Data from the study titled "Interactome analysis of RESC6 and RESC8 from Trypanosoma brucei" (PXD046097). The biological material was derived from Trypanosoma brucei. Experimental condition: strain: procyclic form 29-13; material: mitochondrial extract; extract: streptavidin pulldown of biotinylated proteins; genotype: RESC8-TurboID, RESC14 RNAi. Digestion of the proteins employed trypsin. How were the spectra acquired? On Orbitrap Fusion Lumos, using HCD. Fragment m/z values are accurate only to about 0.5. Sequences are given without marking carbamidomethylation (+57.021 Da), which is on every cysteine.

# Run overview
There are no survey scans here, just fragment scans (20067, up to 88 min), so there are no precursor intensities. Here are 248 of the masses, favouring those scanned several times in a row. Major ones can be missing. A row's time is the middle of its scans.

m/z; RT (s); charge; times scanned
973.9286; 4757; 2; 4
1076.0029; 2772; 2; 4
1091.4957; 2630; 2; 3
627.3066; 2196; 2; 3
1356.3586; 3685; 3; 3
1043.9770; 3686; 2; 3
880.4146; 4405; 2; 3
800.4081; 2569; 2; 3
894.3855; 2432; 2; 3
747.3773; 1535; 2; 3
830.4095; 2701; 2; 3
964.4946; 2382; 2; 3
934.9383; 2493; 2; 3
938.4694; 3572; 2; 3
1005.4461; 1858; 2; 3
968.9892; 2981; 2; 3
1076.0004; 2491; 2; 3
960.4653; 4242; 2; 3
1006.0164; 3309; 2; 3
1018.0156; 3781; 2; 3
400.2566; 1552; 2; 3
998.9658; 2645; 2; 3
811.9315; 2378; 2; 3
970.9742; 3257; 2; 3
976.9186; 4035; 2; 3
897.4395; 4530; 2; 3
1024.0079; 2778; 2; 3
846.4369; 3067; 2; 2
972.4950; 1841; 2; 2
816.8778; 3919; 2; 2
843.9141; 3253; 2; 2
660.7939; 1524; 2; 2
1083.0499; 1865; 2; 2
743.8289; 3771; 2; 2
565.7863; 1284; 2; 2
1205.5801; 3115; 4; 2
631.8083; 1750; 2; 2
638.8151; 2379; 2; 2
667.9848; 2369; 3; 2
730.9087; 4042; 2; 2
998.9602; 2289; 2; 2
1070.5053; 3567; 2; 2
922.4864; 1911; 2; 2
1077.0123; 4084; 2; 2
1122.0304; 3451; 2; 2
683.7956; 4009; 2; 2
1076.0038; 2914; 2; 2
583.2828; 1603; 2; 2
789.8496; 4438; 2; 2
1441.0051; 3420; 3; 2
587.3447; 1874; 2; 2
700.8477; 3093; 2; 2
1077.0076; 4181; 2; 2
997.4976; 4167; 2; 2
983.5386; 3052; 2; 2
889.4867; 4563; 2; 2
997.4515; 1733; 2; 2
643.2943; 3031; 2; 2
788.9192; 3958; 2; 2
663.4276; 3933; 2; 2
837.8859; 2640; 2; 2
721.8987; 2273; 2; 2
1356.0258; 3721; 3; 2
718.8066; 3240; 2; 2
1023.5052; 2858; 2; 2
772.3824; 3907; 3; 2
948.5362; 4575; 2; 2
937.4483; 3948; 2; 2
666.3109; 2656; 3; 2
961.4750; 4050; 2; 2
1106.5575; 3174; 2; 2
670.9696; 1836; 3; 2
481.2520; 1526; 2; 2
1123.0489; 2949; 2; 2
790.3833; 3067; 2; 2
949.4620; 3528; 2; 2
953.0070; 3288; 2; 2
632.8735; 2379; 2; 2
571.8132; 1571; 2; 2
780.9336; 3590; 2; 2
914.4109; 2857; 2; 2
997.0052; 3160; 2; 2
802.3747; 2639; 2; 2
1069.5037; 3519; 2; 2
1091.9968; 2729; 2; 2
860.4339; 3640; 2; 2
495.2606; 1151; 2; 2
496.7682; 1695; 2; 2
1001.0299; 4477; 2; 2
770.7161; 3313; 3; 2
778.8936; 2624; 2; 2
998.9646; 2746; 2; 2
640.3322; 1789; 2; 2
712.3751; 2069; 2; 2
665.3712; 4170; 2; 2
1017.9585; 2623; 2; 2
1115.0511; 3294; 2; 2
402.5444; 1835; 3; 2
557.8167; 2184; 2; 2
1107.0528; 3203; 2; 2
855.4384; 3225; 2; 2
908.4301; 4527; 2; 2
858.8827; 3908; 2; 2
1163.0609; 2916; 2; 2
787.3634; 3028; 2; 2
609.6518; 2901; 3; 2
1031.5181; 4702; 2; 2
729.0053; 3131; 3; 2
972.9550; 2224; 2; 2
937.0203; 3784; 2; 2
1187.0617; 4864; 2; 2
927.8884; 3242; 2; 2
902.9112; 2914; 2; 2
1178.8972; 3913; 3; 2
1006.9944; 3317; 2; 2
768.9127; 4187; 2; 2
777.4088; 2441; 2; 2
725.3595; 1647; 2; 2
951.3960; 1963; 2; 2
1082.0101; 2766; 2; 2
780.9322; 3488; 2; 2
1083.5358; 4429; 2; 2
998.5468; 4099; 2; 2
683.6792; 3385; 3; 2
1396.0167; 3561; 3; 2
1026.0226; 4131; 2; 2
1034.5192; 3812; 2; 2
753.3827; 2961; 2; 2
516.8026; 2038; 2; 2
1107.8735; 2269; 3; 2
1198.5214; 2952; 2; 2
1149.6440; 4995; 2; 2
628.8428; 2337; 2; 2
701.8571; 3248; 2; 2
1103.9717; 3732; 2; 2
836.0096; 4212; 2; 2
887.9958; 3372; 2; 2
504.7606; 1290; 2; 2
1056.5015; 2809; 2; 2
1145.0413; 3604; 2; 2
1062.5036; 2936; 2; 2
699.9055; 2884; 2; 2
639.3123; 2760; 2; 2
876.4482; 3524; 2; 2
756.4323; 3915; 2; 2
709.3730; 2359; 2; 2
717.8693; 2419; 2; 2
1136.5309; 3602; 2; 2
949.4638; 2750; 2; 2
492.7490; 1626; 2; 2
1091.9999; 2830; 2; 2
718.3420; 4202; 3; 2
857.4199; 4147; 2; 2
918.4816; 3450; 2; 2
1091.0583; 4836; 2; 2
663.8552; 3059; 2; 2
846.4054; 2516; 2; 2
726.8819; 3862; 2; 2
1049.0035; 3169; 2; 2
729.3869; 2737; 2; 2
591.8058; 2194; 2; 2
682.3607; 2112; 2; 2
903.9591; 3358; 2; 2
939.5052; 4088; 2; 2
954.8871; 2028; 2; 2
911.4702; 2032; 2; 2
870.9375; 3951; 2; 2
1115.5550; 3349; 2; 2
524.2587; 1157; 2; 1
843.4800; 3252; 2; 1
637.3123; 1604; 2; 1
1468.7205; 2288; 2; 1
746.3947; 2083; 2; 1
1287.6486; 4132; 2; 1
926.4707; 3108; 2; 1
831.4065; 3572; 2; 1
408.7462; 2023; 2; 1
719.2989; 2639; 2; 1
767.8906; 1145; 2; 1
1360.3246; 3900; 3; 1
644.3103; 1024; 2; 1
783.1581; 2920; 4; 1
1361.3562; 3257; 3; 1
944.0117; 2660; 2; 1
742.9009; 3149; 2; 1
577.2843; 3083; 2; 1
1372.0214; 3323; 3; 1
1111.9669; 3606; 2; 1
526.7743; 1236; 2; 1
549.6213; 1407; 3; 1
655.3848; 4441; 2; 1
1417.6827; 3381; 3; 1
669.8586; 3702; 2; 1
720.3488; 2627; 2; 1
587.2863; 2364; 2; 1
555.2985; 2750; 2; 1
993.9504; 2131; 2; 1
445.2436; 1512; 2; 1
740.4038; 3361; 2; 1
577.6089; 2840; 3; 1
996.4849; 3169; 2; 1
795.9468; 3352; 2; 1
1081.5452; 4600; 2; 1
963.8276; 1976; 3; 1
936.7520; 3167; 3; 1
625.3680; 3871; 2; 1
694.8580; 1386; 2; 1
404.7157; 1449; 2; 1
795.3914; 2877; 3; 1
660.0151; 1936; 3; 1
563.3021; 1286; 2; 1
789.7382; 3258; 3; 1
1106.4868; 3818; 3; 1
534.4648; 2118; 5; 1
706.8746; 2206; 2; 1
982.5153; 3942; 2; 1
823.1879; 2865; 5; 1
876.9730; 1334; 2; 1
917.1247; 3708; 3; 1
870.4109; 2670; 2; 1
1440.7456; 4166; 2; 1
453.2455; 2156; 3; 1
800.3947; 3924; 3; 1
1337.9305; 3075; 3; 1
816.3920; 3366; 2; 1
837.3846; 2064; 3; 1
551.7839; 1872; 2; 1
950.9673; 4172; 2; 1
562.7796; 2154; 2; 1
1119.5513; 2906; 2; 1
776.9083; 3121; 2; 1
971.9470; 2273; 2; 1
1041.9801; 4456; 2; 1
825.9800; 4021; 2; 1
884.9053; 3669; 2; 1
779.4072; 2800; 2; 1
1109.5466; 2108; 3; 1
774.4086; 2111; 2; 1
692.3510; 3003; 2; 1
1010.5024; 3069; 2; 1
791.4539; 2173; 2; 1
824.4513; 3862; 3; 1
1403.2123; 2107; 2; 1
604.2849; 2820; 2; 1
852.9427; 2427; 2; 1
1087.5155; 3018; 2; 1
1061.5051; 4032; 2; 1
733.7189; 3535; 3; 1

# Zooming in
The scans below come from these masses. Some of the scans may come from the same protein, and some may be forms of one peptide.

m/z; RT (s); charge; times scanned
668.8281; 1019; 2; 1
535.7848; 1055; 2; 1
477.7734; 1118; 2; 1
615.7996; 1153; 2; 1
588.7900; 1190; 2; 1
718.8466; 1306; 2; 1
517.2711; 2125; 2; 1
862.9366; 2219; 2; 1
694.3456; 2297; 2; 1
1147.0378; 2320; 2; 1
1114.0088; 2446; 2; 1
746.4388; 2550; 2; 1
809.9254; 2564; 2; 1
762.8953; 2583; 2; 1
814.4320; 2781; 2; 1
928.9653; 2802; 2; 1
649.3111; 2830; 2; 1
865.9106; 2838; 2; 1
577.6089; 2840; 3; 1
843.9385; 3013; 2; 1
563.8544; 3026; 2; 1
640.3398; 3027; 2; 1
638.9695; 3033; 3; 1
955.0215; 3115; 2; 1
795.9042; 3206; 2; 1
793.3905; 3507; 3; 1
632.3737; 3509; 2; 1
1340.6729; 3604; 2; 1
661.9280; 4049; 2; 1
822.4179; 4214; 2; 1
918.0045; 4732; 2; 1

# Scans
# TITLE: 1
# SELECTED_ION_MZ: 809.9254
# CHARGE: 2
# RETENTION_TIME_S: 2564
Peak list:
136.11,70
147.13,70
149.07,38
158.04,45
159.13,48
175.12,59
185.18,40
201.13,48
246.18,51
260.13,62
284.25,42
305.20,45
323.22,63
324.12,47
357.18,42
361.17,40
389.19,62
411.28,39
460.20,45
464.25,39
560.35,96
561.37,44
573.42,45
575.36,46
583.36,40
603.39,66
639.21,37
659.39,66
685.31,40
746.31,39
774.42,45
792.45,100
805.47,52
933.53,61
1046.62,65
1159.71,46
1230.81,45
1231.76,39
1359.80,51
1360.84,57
Matches:
* MKEALLNEDVDTIK [firm, 99%]
Peak identities: 147.13 [y1] | 260.13 [b2 or y2] | 361.17 [y3 or a3] | 389.19 [b3] | 460.20 [b4] | 573.42 [b5] | 575.36 [y5] | 933.53 [y8] | 1046.62 [y9] | 1159.71 [y10] | 1230.81 [y11] | 1231.76 [y11 13C] | 1359.80 [y12]

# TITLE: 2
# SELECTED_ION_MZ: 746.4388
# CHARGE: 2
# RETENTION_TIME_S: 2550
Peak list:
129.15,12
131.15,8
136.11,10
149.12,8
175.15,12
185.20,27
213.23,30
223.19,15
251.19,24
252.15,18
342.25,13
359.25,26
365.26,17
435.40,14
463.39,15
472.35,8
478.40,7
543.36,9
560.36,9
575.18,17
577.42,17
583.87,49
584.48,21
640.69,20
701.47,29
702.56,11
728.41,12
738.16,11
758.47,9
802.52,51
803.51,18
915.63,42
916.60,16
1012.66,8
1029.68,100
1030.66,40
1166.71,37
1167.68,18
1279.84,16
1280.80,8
Matches:
* VILHNLTGTALPSR [firm, 99%]
Peak identities: 175.15 [y1] | 185.20 [a2] | 213.23 [b2] | 342.25 [y3-NH3 or y7-H2O 2+] | 359.25 [y3] | 435.40 [a4] | 463.39 [b4] | 472.35 [y4] | 543.36 [y5] | 560.36 [b5-NH3] | 577.42 [b5] | 583.87 [y11 2+] | 640.69 [y12 2+] | 701.47 [y7] | 702.56 [y7 13C] | 802.52 [y8] | 803.51 [y8 13C] | 915.63 [y9] | 916.60 [y9 13C] | 1012.66 [y10-NH3] | 1029.68 [y10] | 1030.66 [y10 13C] | 1166.71 [y11] | 1167.68 [y11 13C] | 1279.84 [y12] | 1280.80 [y12 13C]

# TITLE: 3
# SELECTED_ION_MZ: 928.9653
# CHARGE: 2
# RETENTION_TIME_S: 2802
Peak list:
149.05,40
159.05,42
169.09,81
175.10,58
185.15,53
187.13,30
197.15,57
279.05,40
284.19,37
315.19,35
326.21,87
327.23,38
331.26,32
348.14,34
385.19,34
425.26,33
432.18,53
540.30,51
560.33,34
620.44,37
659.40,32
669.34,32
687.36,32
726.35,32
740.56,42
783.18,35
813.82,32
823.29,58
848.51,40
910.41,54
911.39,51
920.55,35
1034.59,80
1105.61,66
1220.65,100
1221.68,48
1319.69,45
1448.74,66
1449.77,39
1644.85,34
Matches:
* LVPVEVDAGEVEGEGTTR [firm, 99%]
Peak identities: 175.10 [y1] | 185.15 [a2] | 620.44 [y6] | 823.29 [y16 2+] | 848.51 [y8] | 1034.59 [y10] | 1105.61 [y11] | 1220.65 [y12] | 1221.68 [y12 13C] | 1319.69 [y13] | 1448.74 [y14] | 1449.77 [y14 13C] | 1644.85 [y16]

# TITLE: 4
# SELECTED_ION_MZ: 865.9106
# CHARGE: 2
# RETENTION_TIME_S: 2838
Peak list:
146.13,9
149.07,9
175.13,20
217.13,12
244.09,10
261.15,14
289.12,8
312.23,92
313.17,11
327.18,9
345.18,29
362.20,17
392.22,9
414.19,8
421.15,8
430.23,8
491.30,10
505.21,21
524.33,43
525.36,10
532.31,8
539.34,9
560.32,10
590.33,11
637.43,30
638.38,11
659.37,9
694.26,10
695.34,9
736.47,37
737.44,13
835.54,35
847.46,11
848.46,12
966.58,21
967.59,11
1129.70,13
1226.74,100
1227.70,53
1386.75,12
Matches:
* TDQCPYMVVLPDHR [firm, 99%]
Peak identities: 175.13 [y1] | 217.13 [b2] | 312.23 [y2] | 327.18 [b3-H2O] | 345.18 [b3] | 505.21 [b4] | 524.33 [y4] | 525.36 [y4 13C] | 637.43 [y5] | 638.38 [y5 13C] | 736.47 [y6] | 737.44 [y6 13C] | 835.54 [y7] | 966.58 [y8] | 967.59 [y8 13C] | 1129.70 [y9] | 1226.74 [y10] | 1227.70 [y10 13C] | 1386.75 [y11]

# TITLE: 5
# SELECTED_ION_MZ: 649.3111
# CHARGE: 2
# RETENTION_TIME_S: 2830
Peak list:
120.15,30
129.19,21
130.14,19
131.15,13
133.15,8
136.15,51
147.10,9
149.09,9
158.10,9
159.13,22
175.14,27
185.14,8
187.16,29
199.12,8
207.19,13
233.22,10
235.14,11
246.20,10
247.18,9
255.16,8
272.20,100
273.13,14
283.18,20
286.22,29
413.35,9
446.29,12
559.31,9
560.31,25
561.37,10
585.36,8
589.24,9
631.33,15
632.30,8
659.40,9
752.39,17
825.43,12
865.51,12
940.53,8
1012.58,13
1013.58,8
Matches:
* DAVFIYSDDPR [firm, 99%]
Peak identities: 120.15 [imm F] | 136.15 [imm Y] | 158.10 [y1-NH3] | 159.13 [a2] | 175.14 [y1] | 187.16 [b2] | 255.16 [y2-NH3] | 272.20 [y2] | 286.22 [b3] | 589.24 [y5] | 752.39 [y6] | 865.51 [y7] | 1012.58 [y8] | 1013.58 [y8 13C]

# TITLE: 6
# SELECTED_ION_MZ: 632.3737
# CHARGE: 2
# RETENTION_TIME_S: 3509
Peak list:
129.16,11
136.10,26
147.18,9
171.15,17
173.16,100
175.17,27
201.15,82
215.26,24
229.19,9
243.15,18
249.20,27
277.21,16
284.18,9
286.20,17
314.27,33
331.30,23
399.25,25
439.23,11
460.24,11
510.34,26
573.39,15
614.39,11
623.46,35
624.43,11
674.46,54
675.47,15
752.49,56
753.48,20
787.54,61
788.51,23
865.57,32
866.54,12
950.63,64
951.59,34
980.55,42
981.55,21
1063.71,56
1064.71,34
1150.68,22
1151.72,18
Matches:
* TVLYITLEGVR [firm, 99%]
Peak identities: 136.10 [imm Y] | 173.16 [a2] | 175.17 [y1] | 201.15 [b2] | 286.20 [a3] | 314.27 [b3] | 331.30 [y3] | 460.24 [y4] | 573.39 [y5] | 623.46 [p-H2O 2+] | 674.46 [y6] | 675.47 [y6 13C] | 787.54 [y7] | 788.51 [y7 13C] | 950.63 [y8] | 951.59 [y8 13C] | 1063.71 [y9] | 1064.71 [y9 13C]

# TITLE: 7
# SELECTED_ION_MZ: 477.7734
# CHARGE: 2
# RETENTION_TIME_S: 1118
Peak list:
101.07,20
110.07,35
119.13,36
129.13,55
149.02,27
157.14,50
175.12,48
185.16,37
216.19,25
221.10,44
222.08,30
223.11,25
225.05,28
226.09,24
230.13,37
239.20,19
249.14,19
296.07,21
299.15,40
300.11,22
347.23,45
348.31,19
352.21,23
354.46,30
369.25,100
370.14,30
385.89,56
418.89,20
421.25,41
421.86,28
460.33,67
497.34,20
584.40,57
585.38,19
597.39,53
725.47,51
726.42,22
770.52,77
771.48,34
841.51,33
Matches:
* LAGESKPPR [firm, 99%]
Peak identities: 157.14 [a2 or y1-H2O] | 175.12 [y1] | 185.16 [b2] | 249.14 [y4 2+] | 352.21 [y3-NH3] | 369.25 [y3] | 370.14 [y3 13C] | 385.89 [y7 2+] | 421.25 [y8 2+] | 497.34 [y4] | 584.40 [y5] | 585.38 [y5 13C] | 770.52 [y7] | 771.48 [y7 13C] | 841.51 [y8]

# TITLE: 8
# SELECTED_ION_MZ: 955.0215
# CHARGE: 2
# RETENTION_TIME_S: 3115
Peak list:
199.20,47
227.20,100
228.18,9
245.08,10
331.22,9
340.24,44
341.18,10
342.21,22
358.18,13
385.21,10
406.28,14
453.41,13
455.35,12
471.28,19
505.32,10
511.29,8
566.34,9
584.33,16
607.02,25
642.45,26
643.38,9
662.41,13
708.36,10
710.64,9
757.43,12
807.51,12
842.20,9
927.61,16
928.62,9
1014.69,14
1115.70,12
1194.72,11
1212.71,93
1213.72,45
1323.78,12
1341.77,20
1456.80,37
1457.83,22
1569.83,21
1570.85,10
Matches:
* ILLLDEPTSGLDHVTSAK [firm, 99%]
Peak identities: 199.20 [a2] | 227.20 [b2] | 340.24 [b3] | 406.28 [y4] | 453.41 [b4] | 455.35 [y9-H2O 2+] | 505.32 [y5] | 607.02 [y12 2+] | 642.45 [y6] | 643.38 [y6 13C] | 662.41 [y13-H2O 2+] | 757.43 [y7] | 842.20 [y16 2+] | 927.61 [y9] | 928.62 [y9 13C] | 1014.69 [y10] | 1115.70 [y11] | 1194.72 [y12-H2O] | 1212.71 [y12] | 1213.72 [y12 13C] | 1323.78 [y13-H2O] | 1341.77 [y13] | 1456.80 [y14] | 1457.83 [y14 13C] | 1569.83 [y15] | 1570.85 [y15 13C]

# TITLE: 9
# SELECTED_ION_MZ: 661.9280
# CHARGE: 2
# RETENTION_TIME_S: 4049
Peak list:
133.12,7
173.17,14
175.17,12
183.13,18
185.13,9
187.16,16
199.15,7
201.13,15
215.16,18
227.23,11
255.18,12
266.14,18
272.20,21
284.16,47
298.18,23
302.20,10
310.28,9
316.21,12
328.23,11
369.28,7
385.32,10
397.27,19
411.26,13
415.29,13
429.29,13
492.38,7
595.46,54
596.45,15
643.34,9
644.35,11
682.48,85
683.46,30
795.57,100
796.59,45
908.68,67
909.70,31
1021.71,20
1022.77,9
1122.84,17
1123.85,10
Matches:
* VTTLLLSPILPR [firm, 99%]
Peak identities: 173.17 [a2] | 175.17 [y1] | 183.13 [b2-H2O] | 201.13 [b2] | 255.18 [y2-NH3] | 272.20 [y2] | 284.16 [b3-H2O] | 302.20 [b3] | 385.32 [y3] | 397.27 [b4-H2O] | 415.29 [b4] | 595.46 [y5] | 596.45 [y5 13C] | 682.48 [y6] | 683.46 [y6 13C] | 795.57 [y7] | 796.59 [y7 13C] | 908.68 [y8] | 909.70 [y8 13C] | 1021.71 [y9] | 1022.77 [y9 13C] | 1122.84 [y10] | 1123.85 [y10 13C]

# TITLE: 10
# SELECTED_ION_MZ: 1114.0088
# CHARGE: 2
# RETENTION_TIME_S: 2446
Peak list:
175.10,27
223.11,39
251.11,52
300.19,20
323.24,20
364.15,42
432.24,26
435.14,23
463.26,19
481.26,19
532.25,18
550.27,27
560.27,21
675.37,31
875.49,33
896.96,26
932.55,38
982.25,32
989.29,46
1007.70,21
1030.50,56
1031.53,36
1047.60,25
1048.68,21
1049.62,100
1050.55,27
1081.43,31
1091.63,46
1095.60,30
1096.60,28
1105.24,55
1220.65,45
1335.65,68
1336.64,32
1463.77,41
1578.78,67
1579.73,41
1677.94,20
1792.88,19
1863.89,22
Matches:
* SYLADVDKDESETVNEAGER [firm, 99%]
Peak identities: 175.10 [y1] | 223.11 [a2] | 251.11 [b2] | 364.15 [b3] | 432.24 [y4] | 435.14 [b4] | 532.25 [b5-H2O] | 550.27 [b5] | 675.37 [y6] | 875.49 [y8] | 896.96 [y16 2+] | 932.55 [y17 2+] | 989.29 [y18 2+] | 1007.70 [b9] | 1091.63 [y10] | 1105.24 [p-H2O 2+] | 1220.65 [y11] | 1335.65 [y12] | 1336.64 [y12 13C] | 1463.77 [y13] | 1578.78 [y14] | 1579.73 [y14 13C] | 1677.94 [y15] | 1792.88 [y16] | 1863.89 [y17]

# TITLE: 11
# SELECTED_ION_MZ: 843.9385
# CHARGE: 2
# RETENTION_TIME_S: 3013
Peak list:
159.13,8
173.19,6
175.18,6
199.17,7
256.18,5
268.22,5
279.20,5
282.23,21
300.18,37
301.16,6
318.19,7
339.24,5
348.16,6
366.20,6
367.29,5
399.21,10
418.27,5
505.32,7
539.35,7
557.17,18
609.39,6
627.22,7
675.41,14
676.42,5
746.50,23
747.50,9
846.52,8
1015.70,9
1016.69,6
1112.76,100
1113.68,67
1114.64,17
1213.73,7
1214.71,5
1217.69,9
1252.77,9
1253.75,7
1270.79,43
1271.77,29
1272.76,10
Matches:
* DTTVGTPGLVAGLSGGER [firm, 99%]
Peak identities: 175.18 [y1] | 199.17 [b2-H2O] | 300.18 [b3-H2O] | 318.19 [b3] | 399.21 [b4-H2O] | 418.27 [y4] | 505.32 [y5] | 557.17 [y12 2+] | 675.41 [y7] | 676.42 [y7 13C] | 746.50 [y8] | 747.50 [y8 13C] | 1015.70 [y11] | 1016.69 [y11 13C] | 1112.76 [y12] | 1113.68 [y12 13C] | 1213.73 [y13] | 1214.71 [y13 13C] | 1252.77 [y14-H2O] | 1270.79 [y14] | 1271.77 [y14 13C]

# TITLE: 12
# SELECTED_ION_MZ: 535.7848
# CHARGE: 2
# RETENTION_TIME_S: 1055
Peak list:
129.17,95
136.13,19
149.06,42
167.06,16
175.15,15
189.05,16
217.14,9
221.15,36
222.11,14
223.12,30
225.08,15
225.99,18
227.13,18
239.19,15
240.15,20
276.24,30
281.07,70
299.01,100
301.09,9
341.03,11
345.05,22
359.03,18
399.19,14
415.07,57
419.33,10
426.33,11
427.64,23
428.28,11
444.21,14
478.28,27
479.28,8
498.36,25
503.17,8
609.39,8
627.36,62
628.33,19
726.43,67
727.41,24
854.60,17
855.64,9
Matches:
* SEKVEVHSR [firm, 99%]
Peak identities: 175.15 [y1] | 189.05 [a2] | 217.14 [b2] | 399.19 [y3] | 426.33 [b4-H2O] | 444.21 [b4] | 498.36 [y4] | 609.39 [y5-H2O] | 627.36 [y5] | 628.33 [y5 13C] | 726.43 [y6] | 727.41 [y6 13C] | 854.60 [y7] | 855.64 [y7 13C]

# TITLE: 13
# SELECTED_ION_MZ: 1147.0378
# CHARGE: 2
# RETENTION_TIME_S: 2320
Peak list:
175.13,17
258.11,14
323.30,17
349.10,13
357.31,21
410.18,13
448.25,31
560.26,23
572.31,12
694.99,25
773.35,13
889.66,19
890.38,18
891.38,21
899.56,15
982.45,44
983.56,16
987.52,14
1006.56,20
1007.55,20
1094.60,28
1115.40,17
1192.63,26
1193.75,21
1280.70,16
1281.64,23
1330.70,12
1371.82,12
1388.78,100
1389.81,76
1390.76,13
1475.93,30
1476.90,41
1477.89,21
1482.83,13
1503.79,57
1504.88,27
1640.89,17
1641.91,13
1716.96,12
Matches:
* TSCVENVDPVGEDSLKDSSVR [good, 90%]
Peak identities: 175.13 [y1] | 349.10 [b3] | 448.25 [y4 or b4] | 560.26 [b5-NH3] | 694.99 [y13 2+] | 773.35 [b7-NH3] | 891.38 [y8] | 1006.56 [y9] | 1192.63 [y11] | 1193.75 [y11 13C] | 1388.78 [y13] | 1389.81 [y13 13C] | 1503.79 [y14] | 1504.88 [y14 13C] | 1716.96 [y16]

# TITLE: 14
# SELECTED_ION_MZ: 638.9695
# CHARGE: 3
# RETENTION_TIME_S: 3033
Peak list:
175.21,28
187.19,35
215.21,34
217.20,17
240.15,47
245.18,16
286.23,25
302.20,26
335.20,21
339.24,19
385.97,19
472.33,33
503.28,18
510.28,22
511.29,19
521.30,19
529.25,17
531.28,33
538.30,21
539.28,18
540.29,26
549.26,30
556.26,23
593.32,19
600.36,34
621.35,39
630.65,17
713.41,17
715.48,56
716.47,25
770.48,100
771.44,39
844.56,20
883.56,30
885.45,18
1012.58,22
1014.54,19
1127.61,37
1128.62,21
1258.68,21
Matches:
* QQVSDVMDELGLQHCR [firm, 99%]
Peak identities: 175.21 [y1] | 240.15 [b2-NH3] | 335.20 [y2] | 339.24 [b3-NH3] | 385.97 [y6 2+] | 472.33 [y3] | 540.29 [b5-H2O] | 600.36 [y4] | 713.41 [y5] | 770.48 [y6] | 771.44 [y6 13C] | 883.56 [y7] | 1012.58 [y8] | 1014.54 [b9-H2O] | 1127.61 [y9] | 1128.62 [y9 13C] | 1258.68 [y10]

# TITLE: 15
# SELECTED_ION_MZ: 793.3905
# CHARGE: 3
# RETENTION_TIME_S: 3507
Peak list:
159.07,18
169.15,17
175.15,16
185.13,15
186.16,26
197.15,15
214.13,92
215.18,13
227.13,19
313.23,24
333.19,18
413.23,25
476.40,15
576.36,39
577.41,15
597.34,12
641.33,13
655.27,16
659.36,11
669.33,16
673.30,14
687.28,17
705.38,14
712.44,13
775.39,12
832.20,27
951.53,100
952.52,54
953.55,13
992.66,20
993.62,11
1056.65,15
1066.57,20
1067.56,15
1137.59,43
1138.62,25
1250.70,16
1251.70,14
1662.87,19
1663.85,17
Matches:
* VNVFGQAPEWIADPYDGKTDR [good, 90%]
Peak identities: 159.07 [imm W] | 175.15 [y1] | 186.16 [a2] | 197.15 [b2-NH3] | 214.13 [b2] | 313.23 [b3] | 476.40 [y8 2+] | 576.36 [y5] | 577.41 [y5 13C] | 673.30 [y6-H2O] | 705.38 [b13-H2O 2+] | 832.20 [y14 2+] | 951.53 [y8] | 952.52 [y8 13C] | 1066.57 [y9] | 1067.56 [y9 13C] | 1137.59 [y10] | 1138.62 [y10 13C] | 1250.70 [y11] | 1251.70 [y11 13C] | 1662.87 [y14] | 1663.85 [y14 13C]

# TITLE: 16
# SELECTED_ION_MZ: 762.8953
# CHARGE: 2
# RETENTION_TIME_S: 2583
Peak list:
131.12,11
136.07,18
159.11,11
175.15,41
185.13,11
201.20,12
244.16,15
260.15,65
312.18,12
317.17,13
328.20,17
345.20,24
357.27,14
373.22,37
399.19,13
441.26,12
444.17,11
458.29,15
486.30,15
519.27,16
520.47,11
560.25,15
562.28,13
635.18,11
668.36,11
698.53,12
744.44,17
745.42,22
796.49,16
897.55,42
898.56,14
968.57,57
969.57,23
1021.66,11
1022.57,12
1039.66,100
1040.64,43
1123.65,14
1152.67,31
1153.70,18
Matches:
* SGDLLAATQNELHR [firm, 99%]
Peak identities: 175.15 [y1] | 260.15 [b3] | 312.18 [y2] | 345.20 [a4] | 373.22 [b4] | 458.29 [a5] | 486.30 [b5] | 668.36 [y5] | 796.49 [y6] | 897.55 [y7] | 898.56 [y7 13C] | 968.57 [y8] | 969.57 [y8 13C] | 1021.66 [y9-H2O] | 1022.57 [y9-NH3] | 1039.66 [y9] | 1040.64 [y9 13C] | 1152.67 [y10] | 1153.70 [y10 13C]

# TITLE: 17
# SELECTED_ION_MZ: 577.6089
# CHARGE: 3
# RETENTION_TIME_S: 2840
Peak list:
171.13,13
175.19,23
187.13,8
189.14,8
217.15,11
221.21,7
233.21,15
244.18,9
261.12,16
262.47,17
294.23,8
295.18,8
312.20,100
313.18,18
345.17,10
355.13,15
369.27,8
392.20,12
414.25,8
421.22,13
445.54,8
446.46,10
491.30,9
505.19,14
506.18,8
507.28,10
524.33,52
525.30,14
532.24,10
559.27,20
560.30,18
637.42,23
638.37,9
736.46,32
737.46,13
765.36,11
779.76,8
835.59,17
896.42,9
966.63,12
Same neutral mass as scan 4, at another charge and at about the same time. Shared peaks include scan 4's b4, y1, y2, y4, y5, y6, y7 and y8.
Matches:
* TDQCPYMVVLPDHR [firm, 99%]
Peak identities: 175.19 [y1] | 189.14 [a2] | 217.15 [b2] | 294.23 [y2-H2O] | 295.18 [y2-NH3] | 312.20 [y2] | 345.17 [b3] | 505.19 [b4] | 507.28 [y4-NH3] | 524.33 [y4] | 525.30 [y4 13C] | 637.42 [y5] | 638.37 [y5 13C] | 736.46 [y6] | 737.46 [y6 13C] | 765.36 [b6] | 835.59 [y7] | 896.42 [b7] | 966.63 [y8]

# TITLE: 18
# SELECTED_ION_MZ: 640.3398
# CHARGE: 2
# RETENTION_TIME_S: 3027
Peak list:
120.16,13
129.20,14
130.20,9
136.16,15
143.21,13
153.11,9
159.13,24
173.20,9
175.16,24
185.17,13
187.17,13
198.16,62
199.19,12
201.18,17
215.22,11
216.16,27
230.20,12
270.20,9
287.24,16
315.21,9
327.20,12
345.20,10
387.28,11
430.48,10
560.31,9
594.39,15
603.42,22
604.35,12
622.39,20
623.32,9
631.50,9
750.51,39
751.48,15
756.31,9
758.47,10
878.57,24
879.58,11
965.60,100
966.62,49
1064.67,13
Matches:
* GSAVSQFSELVR [firm, 99%]
Peak identities: 120.16 [imm F] | 175.16 [y1] | 198.16 [b3-H2O] | 216.16 [b3] | 287.24 [a4] | 315.21 [b4] | 387.28 [y3] | 603.42 [y5] | 631.50 [p-H2O 2+] | 750.51 [y6] | 751.48 [y6 13C] | 878.57 [y7] | 879.58 [y7 13C] | 965.60 [y8] | 966.62 [y8 13C] | 1064.67 [y9]

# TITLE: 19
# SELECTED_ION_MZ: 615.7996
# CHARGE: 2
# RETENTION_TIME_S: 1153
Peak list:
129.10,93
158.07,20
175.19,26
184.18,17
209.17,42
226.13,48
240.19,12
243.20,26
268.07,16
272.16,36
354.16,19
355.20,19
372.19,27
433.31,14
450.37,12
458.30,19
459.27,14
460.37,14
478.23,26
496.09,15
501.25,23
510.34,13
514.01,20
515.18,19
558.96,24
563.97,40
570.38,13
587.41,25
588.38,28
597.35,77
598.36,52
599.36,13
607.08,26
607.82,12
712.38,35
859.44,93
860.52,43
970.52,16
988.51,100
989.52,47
Matches:
* NKEFDSTHPR [firm, 99%]
Peak identities: 158.07 [y1-NH3] | 175.19 [y1] | 226.13 [b2-NH3] | 243.20 [b2] | 272.16 [y2] | 354.16 [b3-H2O] | 355.20 [b3-NH3] | 372.19 [b3] | 501.25 [b4-H2O] | 510.34 [y4] | 558.96 [y9 2+] | 597.35 [y5] | 607.08 [p-H2O 2+] | 712.38 [y6] | 859.44 [y7] | 860.52 [y7 13C] | 970.52 [y8-H2O] | 988.51 [y8] | 989.52 [y8 13C]

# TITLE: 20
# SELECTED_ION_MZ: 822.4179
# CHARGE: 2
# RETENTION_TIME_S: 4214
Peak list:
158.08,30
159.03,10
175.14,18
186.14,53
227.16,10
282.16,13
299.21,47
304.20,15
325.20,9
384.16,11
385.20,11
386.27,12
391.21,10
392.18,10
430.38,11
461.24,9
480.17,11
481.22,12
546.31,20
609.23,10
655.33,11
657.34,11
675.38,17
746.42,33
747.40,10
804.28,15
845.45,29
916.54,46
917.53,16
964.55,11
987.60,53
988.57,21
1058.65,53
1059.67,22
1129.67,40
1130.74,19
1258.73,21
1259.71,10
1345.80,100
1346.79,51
Matches:
* NAISEAAAAVAELEER [firm, 99%]
Peak identities: 158.08 [a2] | 175.14 [y1] | 186.14 [b2] | 282.16 [b3-NH3] | 299.21 [b3] | 304.20 [y2] | 386.27 [b4] | 546.31 [y4] | 657.34 [b7] | 675.38 [y5] | 746.42 [y6] | 747.40 [y6 13C] | 845.45 [y7] | 916.54 [y8] | 917.53 [y8 13C] | 987.60 [y9] | 988.57 [y9 13C] | 1058.65 [y10] | 1059.67 [y10 13C] | 1129.67 [y11] | 1130.74 [y11 13C] | 1258.73 [y12] | 1259.71 [y12 13C] | 1345.80 [y13] | 1346.79 [y13 13C]

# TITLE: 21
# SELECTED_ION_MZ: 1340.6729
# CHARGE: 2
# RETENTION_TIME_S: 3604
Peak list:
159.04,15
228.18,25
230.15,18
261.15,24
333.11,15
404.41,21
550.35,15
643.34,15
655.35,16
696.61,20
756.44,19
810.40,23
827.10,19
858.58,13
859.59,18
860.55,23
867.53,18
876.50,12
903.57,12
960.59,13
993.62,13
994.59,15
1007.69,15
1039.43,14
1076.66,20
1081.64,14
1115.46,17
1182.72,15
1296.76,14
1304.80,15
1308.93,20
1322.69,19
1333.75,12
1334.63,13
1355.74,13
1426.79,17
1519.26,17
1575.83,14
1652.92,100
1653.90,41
Matches:
* GLFSSYPYIPEASTGAASAGGPAGPNIK [good, 90%]
Peak identities: 655.35 [b6] | 696.61 [y7] | 810.40 [y9] | 827.10 [y19 2+] | 1355.74 [y16] | 1426.79 [y17] | 1652.92 [y19] | 1653.90 [y19 13C]

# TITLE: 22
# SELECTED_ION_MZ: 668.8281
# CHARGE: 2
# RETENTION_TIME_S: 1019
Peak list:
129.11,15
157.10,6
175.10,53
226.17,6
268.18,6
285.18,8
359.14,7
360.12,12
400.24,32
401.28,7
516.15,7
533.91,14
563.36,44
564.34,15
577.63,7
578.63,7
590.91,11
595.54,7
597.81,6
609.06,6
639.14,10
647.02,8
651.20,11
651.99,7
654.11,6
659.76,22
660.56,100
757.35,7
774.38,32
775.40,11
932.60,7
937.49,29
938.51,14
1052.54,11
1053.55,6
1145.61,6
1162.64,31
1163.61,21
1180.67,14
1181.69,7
Matches:
* RKDATSDSVSDR [firm, 99%]
Peak identities: 129.11 [a1] | 157.10 [y1-H2O] | 175.10 [y1] | 268.18 [b2-NH3] | 285.18 [b2] | 359.14 [y3-H2O] | 360.12 [y3-NH3] | 400.24 [b3] | 401.28 [b3 13C] | 563.36 [y5] | 564.34 [y5 13C] | 590.91 [y11 2+] | 659.76 [p-H2O 2+] | 757.35 [b7-NH3] | 774.38 [b7] | 775.40 [b7 13C] | 932.60 [a9] | 937.49 [y9] | 938.51 [y9 13C] | 1052.54 [y10] | 1053.55 [y10 13C] | 1145.61 [b11-NH3] | 1162.64 [b11] | 1163.61 [b11 13C] | 1180.67 [y11] | 1181.69 [y11 13C]

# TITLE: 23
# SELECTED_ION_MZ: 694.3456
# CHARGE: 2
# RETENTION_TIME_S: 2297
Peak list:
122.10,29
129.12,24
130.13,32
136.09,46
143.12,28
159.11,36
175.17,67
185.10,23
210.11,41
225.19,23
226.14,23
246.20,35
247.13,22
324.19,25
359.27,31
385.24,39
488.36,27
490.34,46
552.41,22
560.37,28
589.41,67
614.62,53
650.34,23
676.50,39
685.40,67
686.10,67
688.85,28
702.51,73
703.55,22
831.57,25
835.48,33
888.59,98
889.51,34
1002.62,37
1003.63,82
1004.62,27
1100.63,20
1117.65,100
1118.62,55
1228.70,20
Matches:
* AAQNDGELTELAR [firm, 99%]
Peak identities: 143.12 [b2] | 175.17 [y1] | 246.20 [y2] | 359.27 [y3] | 385.24 [b4] | 488.36 [y4] | 589.41 [y5] | 685.40 [p-H2O 2+] | 702.51 [y6] | 703.55 [y6 13C] | 831.57 [y7] | 888.59 [y8] | 889.51 [y8 13C] | 1003.63 [y9] | 1004.62 [y9 13C] | 1100.63 [y10-NH3] | 1117.65 [y10] | 1118.62 [y10 13C] | 1228.70 [y11-NH3]

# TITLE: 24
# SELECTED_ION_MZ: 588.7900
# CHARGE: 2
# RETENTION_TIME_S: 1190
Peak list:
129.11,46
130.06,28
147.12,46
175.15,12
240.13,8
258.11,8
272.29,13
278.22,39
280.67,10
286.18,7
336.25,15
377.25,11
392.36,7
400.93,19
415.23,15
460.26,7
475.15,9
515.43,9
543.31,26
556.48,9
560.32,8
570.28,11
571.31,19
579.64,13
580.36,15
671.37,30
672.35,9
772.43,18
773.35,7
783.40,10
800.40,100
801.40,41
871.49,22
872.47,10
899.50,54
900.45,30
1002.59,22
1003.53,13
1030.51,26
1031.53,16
Matches:
* REEQQEVMK [firm, 99%]
Peak identities: 129.11 [a1] | 147.12 [y1] | 258.11 [a2] | 272.29 [b4 2+] | 278.22 [y2] | 286.18 [b2] | 336.25 [b5 2+] | 377.25 [y3] | 400.93 [b6 2+] | 415.23 [b3] | 543.31 [b4] | 579.64 [p-H2O 2+] | 671.37 [b5] | 672.35 [b5 13C] | 772.43 [a6] | 783.40 [b6-NH3] | 800.40 [b6] | 801.40 [b6 13C] | 871.49 [a7] | 899.50 [b7] | 900.45 [b7 13C] | 1002.59 [y8-H2O or a8] | 1030.51 [b8] | 1031.53 [b8 13C]

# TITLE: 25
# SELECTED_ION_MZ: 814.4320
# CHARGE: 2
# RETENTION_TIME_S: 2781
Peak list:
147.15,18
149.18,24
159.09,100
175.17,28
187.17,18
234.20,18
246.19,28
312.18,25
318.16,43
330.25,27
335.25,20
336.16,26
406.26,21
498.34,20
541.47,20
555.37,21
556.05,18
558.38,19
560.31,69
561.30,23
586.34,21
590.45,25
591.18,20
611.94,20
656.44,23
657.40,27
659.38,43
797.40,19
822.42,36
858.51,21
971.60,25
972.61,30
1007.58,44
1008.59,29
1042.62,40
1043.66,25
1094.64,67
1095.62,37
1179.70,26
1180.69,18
Matches:
* STFLHALSDHLATSK [firm, 99%]
Peak identities: 147.15 [y1] | 234.20 [y2] | 318.16 [b3-H2O] | 335.25 [y3] | 336.16 [b3] | 406.26 [y4] | 555.37 [b10 2+] | 558.38 [a5] | 586.34 [b5] | 590.45 [y11 2+] | 611.94 [b11 2+] | 656.44 [y6] | 657.40 [b6] | 858.51 [y8] | 971.60 [y9] | 972.61 [b9] | 1042.62 [y10] | 1043.66 [y10 13C] | 1179.70 [y11] | 1180.69 [y11 13C]

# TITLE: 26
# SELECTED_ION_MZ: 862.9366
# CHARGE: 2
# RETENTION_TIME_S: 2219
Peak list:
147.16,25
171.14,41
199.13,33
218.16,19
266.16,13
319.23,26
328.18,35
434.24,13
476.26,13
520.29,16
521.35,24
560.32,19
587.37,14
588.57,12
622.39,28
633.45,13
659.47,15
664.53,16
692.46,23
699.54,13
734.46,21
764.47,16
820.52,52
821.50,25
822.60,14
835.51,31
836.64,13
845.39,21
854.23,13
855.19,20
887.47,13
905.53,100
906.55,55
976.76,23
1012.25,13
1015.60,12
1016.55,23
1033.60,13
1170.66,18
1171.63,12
Matches:
* VVELNHQPWTSDTAK [firm, 99%]
Peak identities: 147.16 [y1] | 171.14 [a2] | 199.13 [b2] | 218.16 [y2] | 319.23 [y3] | 328.18 [b3] | 434.24 [y4] | 521.35 [y5] | 622.39 [y6] | 664.53 [a6] | 692.46 [b6] | 699.54 [y12 2+] | 820.52 [b7] | 821.50 [b7 13C] | 854.23 [p-H2O 2+] | 887.47 [y8-H2O] | 905.53 [y8] | 906.55 [y8 13C] | 1015.60 [y9-H2O] | 1016.55 [y9-NH3] | 1033.60 [y9] | 1170.66 [y10] | 1171.63 [y10 13C]

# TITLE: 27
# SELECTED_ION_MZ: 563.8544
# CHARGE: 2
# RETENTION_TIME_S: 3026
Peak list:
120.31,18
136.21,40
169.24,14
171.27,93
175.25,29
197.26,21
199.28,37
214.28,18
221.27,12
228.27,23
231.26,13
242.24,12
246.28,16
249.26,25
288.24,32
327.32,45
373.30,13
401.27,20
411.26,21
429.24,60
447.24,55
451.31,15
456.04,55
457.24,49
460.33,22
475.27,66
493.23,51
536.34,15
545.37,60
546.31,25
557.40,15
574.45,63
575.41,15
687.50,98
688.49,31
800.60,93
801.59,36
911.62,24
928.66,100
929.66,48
Matches:
* VVQLLNTIAR [firm, 99%]
Peak identities: 171.27 [a2] | 175.25 [y1] | 199.28 [b2] | 228.27 [y2-H2O] | 246.28 [y2] | 327.32 [b3] | 460.33 [y4] | 557.40 [y5-NH3] | 574.45 [y5] | 575.41 [y5 13C] | 687.50 [y6] | 688.49 [y6 13C] | 800.60 [y7] | 801.59 [y7 13C] | 911.62 [y8-NH3] | 928.66 [y8] | 929.66 [y8 13C]

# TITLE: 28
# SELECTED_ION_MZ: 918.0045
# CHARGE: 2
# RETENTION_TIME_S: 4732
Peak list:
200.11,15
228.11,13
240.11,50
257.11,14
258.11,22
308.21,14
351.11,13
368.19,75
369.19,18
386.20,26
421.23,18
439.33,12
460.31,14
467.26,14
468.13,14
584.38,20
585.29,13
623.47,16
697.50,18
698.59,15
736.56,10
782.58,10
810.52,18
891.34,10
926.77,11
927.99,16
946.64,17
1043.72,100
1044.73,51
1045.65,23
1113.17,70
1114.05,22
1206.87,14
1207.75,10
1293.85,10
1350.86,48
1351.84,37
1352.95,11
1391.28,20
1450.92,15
Matches:
* EQQVGSYPPLLYLLSK [firm, 99%]
Peak identities: 240.11 [b2-H2O] | 258.11 [b2] | 368.19 [b3-H2O] | 386.20 [b3] | 460.31 [y4] | 467.26 [b4-H2O] | 623.47 [y5] | 736.56 [y6] | 946.64 [y8] | 1043.72 [y9] | 1044.73 [y9 13C] | 1206.87 [y10] | 1207.75 [y10 13C] | 1293.85 [y11] | 1350.86 [y12] | 1351.84 [y12 13C]

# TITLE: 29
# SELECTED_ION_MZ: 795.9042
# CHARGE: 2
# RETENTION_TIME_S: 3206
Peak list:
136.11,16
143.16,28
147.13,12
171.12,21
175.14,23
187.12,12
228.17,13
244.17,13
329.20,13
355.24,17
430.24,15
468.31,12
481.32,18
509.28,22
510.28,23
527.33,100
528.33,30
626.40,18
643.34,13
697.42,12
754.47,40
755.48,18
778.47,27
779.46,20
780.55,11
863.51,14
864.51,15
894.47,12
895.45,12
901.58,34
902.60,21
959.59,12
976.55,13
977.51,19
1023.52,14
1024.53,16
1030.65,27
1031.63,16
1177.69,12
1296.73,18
Matches:
* GIENFEFGAVPPGTR [firm, 99%]
Peak identities: 143.16 [a2] | 171.12 [b2] | 175.14 [y1] | 430.24 [y4] | 509.28 [y5-H2O] | 510.28 [y5-NH3] | 527.33 [y5] | 528.33 [y5 13C] | 626.40 [y6] | 697.42 [y7] | 754.47 [y8] | 755.48 [y8 13C] | 894.47 [b8] | 901.58 [y9] | 902.60 [y9 13C] | 1030.65 [y10] | 1031.63 [y10 13C] | 1177.69 [y11]

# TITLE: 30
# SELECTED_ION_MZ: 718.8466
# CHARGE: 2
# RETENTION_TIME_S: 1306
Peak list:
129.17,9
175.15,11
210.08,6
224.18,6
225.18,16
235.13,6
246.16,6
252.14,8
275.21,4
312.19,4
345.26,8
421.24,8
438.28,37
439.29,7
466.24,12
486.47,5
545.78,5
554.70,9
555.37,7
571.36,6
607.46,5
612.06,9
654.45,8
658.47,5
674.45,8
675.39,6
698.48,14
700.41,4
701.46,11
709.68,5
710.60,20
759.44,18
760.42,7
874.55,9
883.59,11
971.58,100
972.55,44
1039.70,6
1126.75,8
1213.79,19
Matches:
* VDNHPDTSPEVAR [firm, 99%]
Peak identities: 175.15 [y1] | 246.16 [y2] | 312.19 [b3-NH3] | 345.26 [y3] | 466.24 [b4] | 486.47 [y9 2+] | 545.78 [y10-H2O 2+] | 554.70 [y10 2+] | 571.36 [y5] | 612.06 [y11 2+] | 658.47 [y6] | 759.44 [y7] | 760.42 [y7 13C] | 874.55 [y8] | 971.58 [y9] | 972.55 [y9 13C]

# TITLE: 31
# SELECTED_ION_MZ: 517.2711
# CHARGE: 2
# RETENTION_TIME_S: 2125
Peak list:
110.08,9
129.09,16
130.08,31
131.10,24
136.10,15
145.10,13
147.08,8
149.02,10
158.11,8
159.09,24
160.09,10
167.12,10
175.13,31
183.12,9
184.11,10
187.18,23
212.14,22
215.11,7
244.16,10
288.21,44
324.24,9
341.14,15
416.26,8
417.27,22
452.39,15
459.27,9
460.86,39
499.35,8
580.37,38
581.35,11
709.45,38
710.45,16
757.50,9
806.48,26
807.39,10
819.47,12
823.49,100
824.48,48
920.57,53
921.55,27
Matches:
* IPNEYELR [firm, 99%]
Peak identities: 136.10 [imm Y] | 158.11 [y1-NH3] | 175.13 [y1] | 183.12 [a2] | 288.21 [y2] | 417.27 [y3] | 460.86 [y7 2+] | 580.37 [y4] | 581.35 [y4 13C] | 709.45 [y5] | 710.45 [y5 13C] | 806.48 [y6-NH3] | 807.39 [y6-NH3 13C] | 823.49 [y6] | 824.48 [y6 13C] | 920.57 [y7] | 921.55 [y7 13C]

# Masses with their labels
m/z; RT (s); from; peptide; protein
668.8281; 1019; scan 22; RKDATSDSVSDR; Uncharacterized protein (Q38FW3)
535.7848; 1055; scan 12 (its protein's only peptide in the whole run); SEKVEVHSR; Guide RNA binding protein (Q382K8) (rests on one peptide)
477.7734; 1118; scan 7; LAGESKPPR; Tb07.28B13.860
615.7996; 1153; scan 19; NKEFDSTHPR; TB927.1.990
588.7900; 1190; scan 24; REEQQEVMK; Tb06.2N9.620
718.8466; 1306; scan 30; VDNHPDTSPEVAR; Uncharacterized protein (Q38E88)
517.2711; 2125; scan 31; IPNEYELR; Uncharacterized protein (Q38FW3)
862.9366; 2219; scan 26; VVELNHQPWTSDTAK; ABC transporter, putative (Q38AJ4)
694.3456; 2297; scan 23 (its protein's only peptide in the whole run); AAQNDGELTELAR; Tb05.45E22.740 (rests on one peptide)
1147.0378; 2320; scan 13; TSCVENVDPVGEDSLKDSSVR; Uncharacterized protein (Q38FW3)
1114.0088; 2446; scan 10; SYLADVDKDESETVNEAGER; Tb07.28B13.860
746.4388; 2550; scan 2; VILHNLTGTALPSR; ABC transporter, putative (Q38AJ4)
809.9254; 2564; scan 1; MKEALLNEDVDTIK; Uncharacterized protein (Q38E88)
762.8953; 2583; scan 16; SGDLLAATQNELHR; Tb08.10J17.130
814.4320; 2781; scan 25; STFLHALSDHLATSK; ABC transporter, putative (Q38AJ4)
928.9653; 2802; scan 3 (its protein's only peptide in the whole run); LVPVEVDAGEVEGEGTTR; Tb10.61.2200 (rests on one peptide)
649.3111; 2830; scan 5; DAVFIYSDDPR; TB927.1.990
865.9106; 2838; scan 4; TDQCPYMVVLPDHR; Uncharacterized protein (Q38FW3)
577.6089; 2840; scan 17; TDQCPYMVVLPDHR; Uncharacterized protein (Q38FW3)
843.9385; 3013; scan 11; DTTVGTPGLVAGLSGGER; ABC transporter, putative (Q38AJ4)
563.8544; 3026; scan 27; VVQLLNTIAR; ABC transporter, putative (Q38AJ4)
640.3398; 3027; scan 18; GSAVSQFSELVR; ABC transporter, putative (Q38AJ4)
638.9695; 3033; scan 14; QQVSDVMDELGLQHCR; ABC transporter, putative (Q38AJ4)
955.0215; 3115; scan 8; ILLLDEPTSGLDHVTSAK; ABC transporter, putative (Q38AJ4)
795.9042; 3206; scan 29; GIENFEFGAVPPGTR; methionine--tRNA ligase (Q38C91)
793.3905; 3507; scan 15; VNVFGQAPEWIADPYDGKTDR; Tb07.5F10.850
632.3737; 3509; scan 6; TVLYITLEGVR; methionine--tRNA ligase (Q38C91)
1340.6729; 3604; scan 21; GLFSSYPYIPEASTGAASAGGPAGPNIK; Tb07.5F10.850
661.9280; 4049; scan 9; VTTLLLSPILPR; methionine--tRNA ligase (Q38C91)
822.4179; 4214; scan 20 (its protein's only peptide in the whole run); NAISEAAAAVAELEER; Leucine-rich repeat protein (LRRP) (Q4GYG0) (rests on one peptide)
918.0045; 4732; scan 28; EQQVGSYPPLLYLLSK; ABC transporter, putative (Q38AJ4)

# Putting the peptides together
- Scans 1 and 30: 2 peptides of Uncharacterized protein (Tb09.211.0690, Q38E88). These scans cover residues 227-240 and 324-336 of its 345 residues.
- Scans 2, 8, 11, 14, 18, 25, 26, 27 and 28: 9 peptides of ABC transporter, putative (Tb10.6k15.2900, Q38AJ4). These scans cover residues 91-104, 117-131, 190-223, 238-265, 357-371, 382-393 and 470-485 of its 668 residues.
- Scans 4, 13, 17, 22 and 31: 4 peptides of Uncharacterized protein (Tb09.160.0760, Q38FW3). These scans cover residues 24-44, 102-113, 144-151 and 197-210 of its 407 residues.
- Scans 5 and 19: 2 peptides of Enkurin domain-containing protein (TB927.1.990, Q4GZB9). These scans cover residues 44-53 and 345-355 of its 374 residues.
- Scans 6, 9 and 29: 3 peptides of methionine--tRNA ligase (Tb10.70.6470, Q38C91). These scans cover residues 697-719 and 737-751 of its 773 residues.
- Scans 7 and 10: 2 peptides of Uncharacterized protein (Tb07.28B13.860, Q57WE2). These scans cover residues 174-193 and 289-297 of its 807 residues.
- Scans 15 and 21: 2 peptides of Uncharacterized protein (Tb07.5F10.850, Q57UM2). These scans cover residues 128-155 and 159-179 of its 320 residues.